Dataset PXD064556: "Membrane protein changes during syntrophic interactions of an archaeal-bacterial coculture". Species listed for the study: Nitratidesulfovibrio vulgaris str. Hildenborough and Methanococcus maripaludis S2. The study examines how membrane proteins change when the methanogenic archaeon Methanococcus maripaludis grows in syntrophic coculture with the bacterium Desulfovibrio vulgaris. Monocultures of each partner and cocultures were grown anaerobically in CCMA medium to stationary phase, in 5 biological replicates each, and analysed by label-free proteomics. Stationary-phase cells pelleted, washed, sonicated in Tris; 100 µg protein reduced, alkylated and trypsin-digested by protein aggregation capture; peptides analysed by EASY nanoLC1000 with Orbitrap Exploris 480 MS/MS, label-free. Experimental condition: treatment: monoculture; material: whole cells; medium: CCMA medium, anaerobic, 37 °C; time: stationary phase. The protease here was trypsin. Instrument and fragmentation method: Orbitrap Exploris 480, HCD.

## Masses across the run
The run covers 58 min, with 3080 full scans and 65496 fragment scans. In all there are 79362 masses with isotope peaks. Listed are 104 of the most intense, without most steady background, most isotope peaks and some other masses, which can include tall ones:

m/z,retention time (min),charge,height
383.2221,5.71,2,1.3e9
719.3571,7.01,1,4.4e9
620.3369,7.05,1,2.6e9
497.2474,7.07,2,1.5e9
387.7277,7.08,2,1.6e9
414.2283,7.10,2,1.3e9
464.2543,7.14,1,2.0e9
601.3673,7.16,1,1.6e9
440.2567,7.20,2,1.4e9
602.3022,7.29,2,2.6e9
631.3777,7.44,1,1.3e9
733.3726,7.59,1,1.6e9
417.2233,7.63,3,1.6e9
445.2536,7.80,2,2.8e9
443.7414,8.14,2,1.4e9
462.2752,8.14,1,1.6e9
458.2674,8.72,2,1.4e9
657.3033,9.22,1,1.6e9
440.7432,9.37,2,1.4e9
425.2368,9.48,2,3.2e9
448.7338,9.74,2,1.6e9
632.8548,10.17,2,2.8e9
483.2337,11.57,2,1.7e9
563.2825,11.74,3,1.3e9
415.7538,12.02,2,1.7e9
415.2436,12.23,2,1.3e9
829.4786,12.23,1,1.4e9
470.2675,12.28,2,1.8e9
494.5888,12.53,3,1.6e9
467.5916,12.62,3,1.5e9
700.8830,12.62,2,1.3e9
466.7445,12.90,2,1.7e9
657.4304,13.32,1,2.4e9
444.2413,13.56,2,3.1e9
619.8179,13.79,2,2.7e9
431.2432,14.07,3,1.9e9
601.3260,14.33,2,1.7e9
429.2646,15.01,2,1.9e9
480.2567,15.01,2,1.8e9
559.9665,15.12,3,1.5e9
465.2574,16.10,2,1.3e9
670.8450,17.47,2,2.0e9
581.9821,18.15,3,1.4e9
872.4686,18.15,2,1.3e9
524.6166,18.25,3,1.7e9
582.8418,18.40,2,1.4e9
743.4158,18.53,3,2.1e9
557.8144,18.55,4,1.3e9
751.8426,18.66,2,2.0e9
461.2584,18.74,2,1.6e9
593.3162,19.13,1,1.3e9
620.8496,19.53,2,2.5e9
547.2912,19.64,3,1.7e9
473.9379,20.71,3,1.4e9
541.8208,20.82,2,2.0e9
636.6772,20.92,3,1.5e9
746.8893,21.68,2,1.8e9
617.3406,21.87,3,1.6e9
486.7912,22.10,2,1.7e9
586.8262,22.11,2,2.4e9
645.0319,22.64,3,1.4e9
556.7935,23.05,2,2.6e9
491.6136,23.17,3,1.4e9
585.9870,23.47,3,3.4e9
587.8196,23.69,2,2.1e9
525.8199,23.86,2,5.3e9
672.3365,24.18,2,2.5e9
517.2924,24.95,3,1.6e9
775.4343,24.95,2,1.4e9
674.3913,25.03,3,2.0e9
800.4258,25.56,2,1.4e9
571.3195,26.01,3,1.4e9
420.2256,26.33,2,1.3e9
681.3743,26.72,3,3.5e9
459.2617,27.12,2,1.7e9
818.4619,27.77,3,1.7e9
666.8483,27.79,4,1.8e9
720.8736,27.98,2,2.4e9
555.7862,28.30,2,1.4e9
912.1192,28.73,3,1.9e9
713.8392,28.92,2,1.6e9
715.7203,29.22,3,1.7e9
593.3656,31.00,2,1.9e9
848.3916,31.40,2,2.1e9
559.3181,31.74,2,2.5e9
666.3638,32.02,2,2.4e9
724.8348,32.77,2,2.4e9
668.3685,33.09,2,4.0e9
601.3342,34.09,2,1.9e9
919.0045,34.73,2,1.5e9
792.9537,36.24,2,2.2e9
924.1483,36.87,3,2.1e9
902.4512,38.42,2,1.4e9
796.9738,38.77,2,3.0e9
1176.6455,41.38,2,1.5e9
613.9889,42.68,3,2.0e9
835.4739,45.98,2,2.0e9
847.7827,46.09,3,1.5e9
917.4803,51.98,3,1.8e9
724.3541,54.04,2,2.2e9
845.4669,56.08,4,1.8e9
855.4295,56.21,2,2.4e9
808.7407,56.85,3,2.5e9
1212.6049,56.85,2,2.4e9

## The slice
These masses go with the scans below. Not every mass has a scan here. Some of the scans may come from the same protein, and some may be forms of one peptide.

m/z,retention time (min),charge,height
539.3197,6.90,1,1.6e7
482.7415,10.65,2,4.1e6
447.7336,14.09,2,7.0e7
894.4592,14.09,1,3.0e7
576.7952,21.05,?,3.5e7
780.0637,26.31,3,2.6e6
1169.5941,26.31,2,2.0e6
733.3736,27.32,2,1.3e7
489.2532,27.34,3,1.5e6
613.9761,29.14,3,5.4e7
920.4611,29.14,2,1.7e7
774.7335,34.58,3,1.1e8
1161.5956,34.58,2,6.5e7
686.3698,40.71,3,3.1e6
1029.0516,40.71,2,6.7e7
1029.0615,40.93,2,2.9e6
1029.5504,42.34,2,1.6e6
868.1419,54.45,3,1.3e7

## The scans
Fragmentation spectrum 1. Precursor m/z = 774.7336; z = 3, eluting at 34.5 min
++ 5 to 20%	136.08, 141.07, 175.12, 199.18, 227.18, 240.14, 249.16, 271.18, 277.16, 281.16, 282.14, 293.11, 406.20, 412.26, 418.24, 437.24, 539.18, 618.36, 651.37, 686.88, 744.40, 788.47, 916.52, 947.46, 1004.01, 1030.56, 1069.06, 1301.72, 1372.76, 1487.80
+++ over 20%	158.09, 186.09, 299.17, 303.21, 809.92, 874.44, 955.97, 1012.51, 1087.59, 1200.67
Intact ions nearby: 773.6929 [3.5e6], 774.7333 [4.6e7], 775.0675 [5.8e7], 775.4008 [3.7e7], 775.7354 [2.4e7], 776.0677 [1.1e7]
Peptide matches:
#1 NAIIYEMDATLGNQGLTVDKR: confident, 99%
Protein: DNA-directed RNA polymerase subunit Rpo1C (rpo1C, Q6LXI7)
Matched peaks: imm Y (136.08), a2 (158.09), y1 (175.12), b2 (186.09), internal II-CO (199.18), internal II (227.18), internal IY-CO (249.16), a3 (271.18), internal IY (277.16), b3-H2O (281.16), b3-NH3 (282.14), internal YE (293.11), b3 (299.17), y2 (303.21), internal IYE (406.20), b4 (412.26), y3 (418.24), internal YEMD (539.18), y5 (618.36), y12(2+) (651.37), y13(2+) (686.88), y14(2+) (744.40), y7 (788.47), y15(2+) (809.92), y16(2+) (874.44), y8 (916.52), y17-NH3(2+) (947.46), y17(2+) (955.97), y18-NH3(2+) (1004.01), y18(2+) (1012.51), y9 (1030.56), y10 (1087.59), y11 (1200.67), y12 (1301.72), y13 (1372.76), y14 (1487.80)

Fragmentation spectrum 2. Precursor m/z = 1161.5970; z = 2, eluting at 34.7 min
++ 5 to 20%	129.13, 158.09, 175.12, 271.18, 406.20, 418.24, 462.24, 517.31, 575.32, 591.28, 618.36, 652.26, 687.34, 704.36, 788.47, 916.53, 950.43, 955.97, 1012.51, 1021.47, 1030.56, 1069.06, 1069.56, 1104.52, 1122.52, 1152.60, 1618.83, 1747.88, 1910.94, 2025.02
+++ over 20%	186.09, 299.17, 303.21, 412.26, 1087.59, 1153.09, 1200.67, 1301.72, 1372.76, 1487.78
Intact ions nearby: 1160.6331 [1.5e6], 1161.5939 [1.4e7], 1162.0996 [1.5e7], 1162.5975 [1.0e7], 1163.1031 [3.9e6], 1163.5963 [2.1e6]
Same neutral mass as scan 1, in a different charge state and at about the same time. The peaks in common include scan 1's y9, y10, y11, y12, y13, y14, y17(2+) and y18(2+).
Peptide matches:
#1 NAIIYEMDATLGNQGLTVDKR: confident, 99%
Protein: DNA-directed RNA polymerase subunit Rpo1C (rpo1C, Q6LXI7)
Matched peaks: a2 (158.09), y1 (175.12), b2 (186.09), a3 (271.18), b3 (299.17), y2 (303.21), internal IYE (406.20), b4 (412.26), y3 (418.24), y4 (517.31), b5 (575.32), y5 (618.36), b6-NH3 (687.34), b6 (704.36), y7 (788.47), y8 (916.53), b8 (950.43), y17(2+) (955.97), y18(2+) (1012.51), b9 (1021.47), y9 (1030.56), y19(2+) (1069.06), y19(2+) 13C (1069.56), y10 (1087.59), b10-H2O (1104.52), b10 (1122.52), p-NH3(2+) (1153.09), y11 (1200.67), y12 (1301.72), y13 (1372.76), y14 (1487.78), y15 (1618.83), y16 (1747.88), y17 (1910.94)

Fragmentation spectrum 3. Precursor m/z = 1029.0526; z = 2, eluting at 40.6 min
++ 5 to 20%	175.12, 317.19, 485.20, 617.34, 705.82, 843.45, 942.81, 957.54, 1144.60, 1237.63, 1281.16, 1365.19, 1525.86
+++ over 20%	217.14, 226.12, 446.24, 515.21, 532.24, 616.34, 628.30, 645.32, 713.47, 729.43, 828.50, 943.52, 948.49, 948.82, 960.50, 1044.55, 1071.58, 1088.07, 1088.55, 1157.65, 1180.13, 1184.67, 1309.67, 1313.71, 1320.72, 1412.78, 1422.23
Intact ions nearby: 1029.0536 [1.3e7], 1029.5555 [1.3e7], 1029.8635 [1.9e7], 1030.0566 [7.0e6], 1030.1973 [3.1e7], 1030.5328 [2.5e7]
Peptide matches:
#1 TTTNNIVEIQDVLGIEAAR: confident, 99%
Protein: DNA-directed RNA polymerase subunit Rpo1C (rpo1C, Q6LXI7)
Matched peaks: y1 (175.12), y3 (317.19), y4 (446.24), b5-NH3 (515.21), b5 (532.24), y6 (616.34), b6-NH3 (628.30), b6 (645.32), y7 (729.43), y8 (828.50), y9 (943.52), y10 (1071.58), y11 (1184.67), y12 (1313.71), y13 (1412.78), y14 (1525.86)
Probable co-eluting peptide: MIPQGSDAISPAPHHDIYSIEDLAQLIR (3+, m/z 1029.86): y6 (713.47), y8 (957.54), y10 (1157.65), y11 (1320.72)

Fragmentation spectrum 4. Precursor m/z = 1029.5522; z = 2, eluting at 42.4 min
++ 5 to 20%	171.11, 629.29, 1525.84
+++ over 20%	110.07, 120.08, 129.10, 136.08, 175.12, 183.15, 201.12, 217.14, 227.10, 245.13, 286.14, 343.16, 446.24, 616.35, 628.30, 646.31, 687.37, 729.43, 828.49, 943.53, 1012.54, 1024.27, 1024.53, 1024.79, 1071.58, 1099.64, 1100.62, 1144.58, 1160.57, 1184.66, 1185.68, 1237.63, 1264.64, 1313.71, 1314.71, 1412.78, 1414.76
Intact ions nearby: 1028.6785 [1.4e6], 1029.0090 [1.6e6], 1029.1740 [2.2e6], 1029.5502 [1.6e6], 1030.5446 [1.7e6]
Peptide matches:
#1 TTTN[Deamidated]NIVEIQDVLGIEAAR: possible, 45%
#2 TTTNN[Deamidated]IVEIQDVLGIEAAR: unlikely, 25%
#3 TTTNNIVEIQDVLGIEAAR at M+1: unlikely, 20%
Protein: DNA-directed RNA polymerase subunit Rpo1C (rpo1C, Q6LXI7)
Matched peaks for the leading candidate: internal LG (171.11), y1 (175.12), b3-H2O (286.14), internal N[Deamidated]NI (343.16), y4 (446.24), y6 (616.35), b6-H2O (628.30), b6-NH3 (629.29), b6 (646.31), y7 (729.43), y8 (828.49), y9 (943.53), y10 (1071.58), y11 (1184.66), y12 (1313.71), y12 13C (1314.71), y13 (1412.78), y14 (1525.84)

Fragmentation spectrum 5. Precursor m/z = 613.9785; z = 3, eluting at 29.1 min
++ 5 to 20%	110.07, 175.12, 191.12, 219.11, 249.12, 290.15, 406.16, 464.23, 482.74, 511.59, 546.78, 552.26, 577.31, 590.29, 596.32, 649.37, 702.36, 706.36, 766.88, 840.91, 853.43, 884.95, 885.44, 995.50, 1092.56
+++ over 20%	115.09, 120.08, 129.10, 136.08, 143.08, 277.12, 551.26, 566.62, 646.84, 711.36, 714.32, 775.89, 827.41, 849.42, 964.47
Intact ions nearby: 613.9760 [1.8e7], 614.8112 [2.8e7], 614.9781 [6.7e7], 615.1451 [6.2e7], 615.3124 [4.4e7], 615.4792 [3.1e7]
Peptide matches:
#1 AAFEETVKHLYSASMR: confident, 99%
Protein: DNA-directed RNA polymerase subunit Rpo1C (rpo1C, Q6LXI7)
Matched peaks: imm H (110.07), a2 (115.09), imm F (120.08), imm Y (136.08), b2 (143.08), y1 (175.12), internal AF-CO (191.12), internal AF (219.11), internal FE-CO (249.12), internal FE (277.12), b3 (290.15), internal FEE (406.16), y4 (464.23), y8(2+) (482.74), y9(2+) (546.78), y5 (551.26), y14(3+) (566.62), y15(3+) (590.29), y10(2+) (596.32), y11(2+) (646.84), y12-H2O(2+) (702.36), y12(2+) (711.36), y6 (714.32), y13-H2O(2+) (766.88), y13(2+) (775.89), y7 (827.41), y14-NH3(2+) (840.91), y14(2+) (849.42), y8 (964.47), b9-H2O (995.50), y9 (1092.56)

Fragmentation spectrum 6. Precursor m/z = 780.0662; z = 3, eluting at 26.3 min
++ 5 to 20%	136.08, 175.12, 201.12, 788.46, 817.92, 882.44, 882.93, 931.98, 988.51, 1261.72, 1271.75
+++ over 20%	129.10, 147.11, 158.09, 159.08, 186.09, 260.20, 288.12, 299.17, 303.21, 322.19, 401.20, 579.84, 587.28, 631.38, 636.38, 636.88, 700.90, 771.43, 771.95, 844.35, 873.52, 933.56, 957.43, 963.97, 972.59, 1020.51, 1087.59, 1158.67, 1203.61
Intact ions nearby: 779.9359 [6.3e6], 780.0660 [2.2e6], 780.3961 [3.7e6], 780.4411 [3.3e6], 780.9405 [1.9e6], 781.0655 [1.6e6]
Against scan 2, the neutral mass is about 16.00 Da heavier. The peaks in common include that scan's b2, b3, y1, y2, y7 and y10. Moved by the same mass, divided by the ion's charge: that scan's y17(2+) to 963.97, y18(2+) to 1020.51.
Peptide matches:
#1 NAIIYEM[Oxidation]DATLGNQGLTVDKR: probable, 90%
Protein: DNA-directed RNA polymerase subunit Rpo1C (rpo1C, Q6LXI7)
Matched peaks: imm Y (136.08), a2 (158.09), y1 (175.12), b2 (186.09), b3 (299.17), y2 (303.21), y7 (788.46), y15(2+) (817.92), y16(2+) (882.44), y17(2+) (963.97), y18-CH4SO(2+) (988.51), y18(2+) (1020.51), y10 (1087.59)
Probable co-eluting peptide: SAEIWVNKGNSLLK (2+, m/z 779.94): y1 (147.11), b2 (159.08), y2 (260.20), b3 (288.12), b4 (401.20), b5 (587.28), y9 (972.59), y10 (1158.67), y11 (1271.75)

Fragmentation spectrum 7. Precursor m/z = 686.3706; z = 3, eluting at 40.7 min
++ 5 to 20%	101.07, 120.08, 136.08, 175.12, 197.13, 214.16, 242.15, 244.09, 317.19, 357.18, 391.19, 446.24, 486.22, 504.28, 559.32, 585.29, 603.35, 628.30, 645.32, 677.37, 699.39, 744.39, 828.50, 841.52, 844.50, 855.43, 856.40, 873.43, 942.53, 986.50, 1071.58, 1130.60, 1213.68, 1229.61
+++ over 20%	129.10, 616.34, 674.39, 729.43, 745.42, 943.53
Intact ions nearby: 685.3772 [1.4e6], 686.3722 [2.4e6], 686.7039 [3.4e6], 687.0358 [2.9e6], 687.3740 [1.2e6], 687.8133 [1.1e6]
The same neutral mass as scan 3, at another charge and at about the same time. Recurring here: that scan's y1, y3, y4, y6, y7, y8, y9 and y10.
Peptide matches:
#1 TTTNNIVEIQDVLGIEAAR: confident, 99%
Protein: DNA-directed RNA polymerase subunit Rpo1C (rpo1C, Q6LXI7)
Matched peaks: imm Q (101.07), y1 (175.12), internal IQ-CO (214.16), internal IQ (242.15), internal QD (244.09), y3 (317.19), internal IQD (357.18), y4 (446.24), internal EIQD (486.22), y5 (559.32), y6 (616.34), b6-NH3 (628.30), b6 (645.32), y7 (729.43), b7 (744.39), y8 (828.50), b8-H2O (855.43), b8-NH3 (856.40), b8 (873.43), y9 (943.53), b9 (986.50), y10 (1071.58), b11 (1229.61)
Probable co-eluting peptide: KTIIALSGGVDSAVAAVLTDR (3+, m/z 686.39): y3 (391.19), y4 (504.28), y5 (603.35), y6 (674.39), y7 (745.42), b9 (841.52), y8 (844.50), b13 (1213.68)

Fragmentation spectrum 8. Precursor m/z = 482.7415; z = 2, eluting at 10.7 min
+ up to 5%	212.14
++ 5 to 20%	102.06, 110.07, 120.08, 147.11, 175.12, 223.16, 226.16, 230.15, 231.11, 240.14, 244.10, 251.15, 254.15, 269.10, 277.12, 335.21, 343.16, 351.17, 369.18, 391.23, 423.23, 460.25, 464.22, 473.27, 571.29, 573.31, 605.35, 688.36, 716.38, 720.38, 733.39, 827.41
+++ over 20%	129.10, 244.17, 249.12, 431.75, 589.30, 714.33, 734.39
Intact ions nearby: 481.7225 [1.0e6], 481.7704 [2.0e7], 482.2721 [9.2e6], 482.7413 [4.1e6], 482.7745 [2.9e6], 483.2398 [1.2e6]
Relative to scan 5, the neutral mass is about 875.45 Da lighter. Shared peaks include that scan's y1, y6 and y7.
Peptide matches:
#1 HLYSASMR: confident, 98%
Protein: DNA-directed RNA polymerase subunit Rpo1C (rpo1C, Q6LXI7)
Matched peaks: imm H (110.07), y1 (175.12), a2 (223.16), b2 (251.15), y6 (714.33), y7 (827.41)

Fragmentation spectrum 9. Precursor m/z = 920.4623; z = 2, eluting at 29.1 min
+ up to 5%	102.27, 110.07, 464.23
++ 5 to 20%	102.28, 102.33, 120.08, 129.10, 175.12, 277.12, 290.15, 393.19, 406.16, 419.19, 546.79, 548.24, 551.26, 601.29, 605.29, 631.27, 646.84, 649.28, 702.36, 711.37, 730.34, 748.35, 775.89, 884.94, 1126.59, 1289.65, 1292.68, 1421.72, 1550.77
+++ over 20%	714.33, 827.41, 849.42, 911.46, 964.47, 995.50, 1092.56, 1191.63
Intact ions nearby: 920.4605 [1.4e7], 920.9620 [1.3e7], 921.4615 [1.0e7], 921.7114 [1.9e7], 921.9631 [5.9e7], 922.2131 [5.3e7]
Same neutral mass as scan 5, at another charge and at about the same time. The peaks in common include that scan's y7, y8, y9, y9(2+), y11(2+), y12(2+), y13(2+) and y14(2+).
Peptide matches:
#1 AAFEETVKHLYSASMR: confident, 99%
Protein: DNA-directed RNA polymerase subunit Rpo1C (rpo1C, Q6LXI7)
Matched peaks: imm H (110.07), imm F (120.08), y1 (175.12), internal FE (277.12), b3 (290.15), y3 (393.19), internal FEE (406.16), b4 (419.19), y4 (464.23), y9(2+) (546.79), b5 (548.24), y5 (551.26), b6-H2O (631.27), y11(2+) (646.84), b6 (649.28), y12-H2O(2+) (702.36), y12(2+) (711.37), y6 (714.33), b7-H2O (730.34), b7 (748.35), y13(2+) (775.89), y7 (827.41), y14(2+) (849.42), y15(2+) (884.94), p-H2O(2+) (911.46), y8 (964.47), b9-H2O (995.50), y9 (1092.56), b10 (1126.59), y10 (1191.63), b11 (1289.65), y11 (1292.68), y12 (1421.72), y13 (1550.77)

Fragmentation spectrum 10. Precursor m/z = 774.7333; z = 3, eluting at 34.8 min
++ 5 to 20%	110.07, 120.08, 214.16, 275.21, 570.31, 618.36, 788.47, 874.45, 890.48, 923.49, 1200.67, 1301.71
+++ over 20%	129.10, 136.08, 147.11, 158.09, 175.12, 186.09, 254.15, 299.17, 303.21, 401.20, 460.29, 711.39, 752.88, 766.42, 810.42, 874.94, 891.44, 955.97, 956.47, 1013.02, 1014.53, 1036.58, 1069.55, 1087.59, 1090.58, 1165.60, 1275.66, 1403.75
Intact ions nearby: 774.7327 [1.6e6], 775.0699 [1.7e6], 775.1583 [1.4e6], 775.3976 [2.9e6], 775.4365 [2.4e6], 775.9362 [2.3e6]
The same precursor as scan 1 and at about the same time. The peaks in common include that scan's y2, y5, y7, y10, y11, y12, y16(2+) and y17(2+).
Peptide matches:
#1 NAIIYEMDATLGNQGLTVDKR: confident, 99%
Protein: DNA-directed RNA polymerase subunit Rpo1C (rpo1C, Q6LXI7)
Matched peaks: imm Y (136.08), a2 (158.09), y1 (175.12), b2 (186.09), b3 (299.17), y2 (303.21), internal DATL (401.20), y5 (618.36), y7 (788.47), y16(2+) (874.45), y17(2+) (955.97), y10 (1087.59), y11 (1200.67), y12 (1301.71)

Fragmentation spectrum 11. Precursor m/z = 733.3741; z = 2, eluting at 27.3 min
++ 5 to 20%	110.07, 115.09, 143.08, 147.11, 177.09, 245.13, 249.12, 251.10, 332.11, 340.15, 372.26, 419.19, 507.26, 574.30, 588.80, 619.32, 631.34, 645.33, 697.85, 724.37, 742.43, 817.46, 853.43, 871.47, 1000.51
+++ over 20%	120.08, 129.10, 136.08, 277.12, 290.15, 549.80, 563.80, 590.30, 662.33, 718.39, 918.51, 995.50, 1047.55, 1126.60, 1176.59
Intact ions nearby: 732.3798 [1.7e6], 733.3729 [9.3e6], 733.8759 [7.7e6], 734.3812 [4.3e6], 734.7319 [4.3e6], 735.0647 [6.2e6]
Compared with scan 9, this peptide measures about 374.18 Da lighter. Shared peaks include that scan's b3, b4 and b10. Moved by the same mass: that scan's y5 to 177.09 (y2 here), y6 to 340.15 (y3 here), y8 to 590.30 (y5 here), y9 to 718.39 (y6 here), y10 to 817.46 (y7 here).
Peptide matches:
#1 AAFEETVKHLYSA: confident, 99%
Protein: DNA-directed RNA polymerase subunit Rpo1C (rpo1C, Q6LXI7)
Matched peaks: imm H (110.07), a2 (115.09), imm F (120.08), imm Y (136.08), b2 (143.08), y2 (177.09), internal FE-CO (249.12), internal YS (251.10), internal FE (277.12), b3 (290.15), y3 (340.15), b4 (419.19), b9(2+) (507.26), b10(2+) (563.80), y10(2+) (588.80), y5 (590.30), b11(2+) (645.33), y11(2+) (662.33), y12(2+) (697.85), y6 (718.39), p-H2O(2+) (724.37), y7 (817.46), y8 (918.51), b9-H2O (995.50), y9 (1047.55), b10 (1126.60), y10 (1176.59)

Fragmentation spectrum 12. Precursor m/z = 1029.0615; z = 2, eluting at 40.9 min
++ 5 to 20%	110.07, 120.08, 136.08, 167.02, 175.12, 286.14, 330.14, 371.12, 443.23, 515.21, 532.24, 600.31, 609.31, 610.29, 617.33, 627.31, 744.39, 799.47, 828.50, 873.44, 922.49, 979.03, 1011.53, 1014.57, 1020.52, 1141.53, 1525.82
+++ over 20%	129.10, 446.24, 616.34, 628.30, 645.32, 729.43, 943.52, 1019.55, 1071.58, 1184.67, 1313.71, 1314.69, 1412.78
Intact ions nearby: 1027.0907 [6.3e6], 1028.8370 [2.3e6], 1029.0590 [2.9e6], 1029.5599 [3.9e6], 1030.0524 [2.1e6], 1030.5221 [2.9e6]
The same precursor as scan 3 and at about the same time. The peaks in common include that scan's y6, y7, y8, y9, y10, y11, y12 and y13.
Peptide matches:
#1 TTTNNIVEIQDVLGIEAAR: probable, 90%
Protein: DNA-directed RNA polymerase subunit Rpo1C (rpo1C, Q6LXI7)
Matched peaks: y1 (175.12), b3-H2O (286.14), internal TNN (330.14), internal TNNI (443.23), y4 (446.24), b5-NH3 (515.21), b5 (532.24), y6 (616.34), a6 (617.33), b6-H2O (627.31), b6-NH3 (628.30), b6 (645.32), y7 (729.43), b7 (744.39), y8 (828.50), b8 (873.44), y9 (943.52), y10 (1071.58), y11 (1184.67), y12 (1313.71), y13 (1412.78)

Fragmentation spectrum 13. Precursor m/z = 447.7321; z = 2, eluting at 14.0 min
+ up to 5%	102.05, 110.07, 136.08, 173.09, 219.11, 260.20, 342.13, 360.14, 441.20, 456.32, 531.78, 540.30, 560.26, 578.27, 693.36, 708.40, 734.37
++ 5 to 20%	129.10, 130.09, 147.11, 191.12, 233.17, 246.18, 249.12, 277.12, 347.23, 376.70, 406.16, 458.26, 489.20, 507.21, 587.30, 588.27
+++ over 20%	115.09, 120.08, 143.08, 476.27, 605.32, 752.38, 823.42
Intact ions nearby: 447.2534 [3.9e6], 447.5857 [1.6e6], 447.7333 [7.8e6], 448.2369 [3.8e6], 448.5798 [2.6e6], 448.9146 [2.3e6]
Compared with scan 11, the neutral mass is about 571.28 Da lighter. The peaks in common include scan 11's b2. Moved by the same mass: that scan's y6 to 147.11 (y1 here), y7 to 246.18 (y2 here), y8 to 347.23 (y3 here), y9 to 476.27 (y4 here), y10 to 605.32 (y5 here).
Peptide matches:
#1 AAFEETVK: confident, 99%
Protein: DNA-directed RNA polymerase subunit Rpo1C (rpo1C, Q6LXI7)
Matched peaks: imm E (102.05), a2 (115.09), imm F (120.08), y1-H2O (129.10), y1-NH3 (130.09), b2 (143.08), y1 (147.11), internal AF-CO (191.12), internal AF (219.11), y2 (246.18), internal FE-CO (249.12), internal FE (277.12), internal EET-H2O (342.13), y3 (347.23), internal EET (360.14), y6(2+) (376.70), internal FEE (406.16), y4-H2O (458.26), y4 (476.27), internal FEET (507.21), y5-H2O (587.30), y5 (605.32), y6-H2O (734.37), y6 (752.38), y7 (823.42)

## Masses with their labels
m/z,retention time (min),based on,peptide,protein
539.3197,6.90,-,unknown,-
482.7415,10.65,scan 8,HLYSASMR,rpo1C
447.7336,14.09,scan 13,AAFEETVK,rpo1C
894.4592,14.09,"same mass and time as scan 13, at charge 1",AAFEETVK,rpo1C
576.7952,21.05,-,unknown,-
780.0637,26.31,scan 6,NAIIYEM[Oxidation]DATLGNQGLTVDKR,rpo1C
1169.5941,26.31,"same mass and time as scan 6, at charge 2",NAIIYEM[Oxidation]DATLGNQGLTVDKR,rpo1C
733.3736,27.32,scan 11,AAFEETVKHLYSA,rpo1C
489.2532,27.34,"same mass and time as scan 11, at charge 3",AAFEETVKHLYSA,rpo1C
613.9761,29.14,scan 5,AAFEETVKHLYSASMR,rpo1C
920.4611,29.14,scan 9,AAFEETVKHLYSASMR,rpo1C
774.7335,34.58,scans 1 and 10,NAIIYEMDATLGNQGLTVDKR,rpo1C
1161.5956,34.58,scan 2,NAIIYEMDATLGNQGLTVDKR,rpo1C
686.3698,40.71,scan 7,TTTNNIVEIQDVLGIEAAR,rpo1C
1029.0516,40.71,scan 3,TTTNNIVEIQDVLGIEAAR,rpo1C
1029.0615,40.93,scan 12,TTTNNIVEIQDVLGIEAAR,rpo1C
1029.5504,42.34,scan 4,TTTN[Deamidated]NIVEIQDVLGIEAAR (modification uncertain),rpo1C
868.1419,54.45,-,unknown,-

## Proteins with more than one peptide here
- Scans 1, 2, 3, 4, 5, 6, 7, 8, 9, 10, 11, 12 and 13: 6 peptides of DNA-directed RNA polymerase subunit Rpo1C (rpo1C, Q6LXI7). These scans cover residues 258-297 and 331-346 of its 386 residues.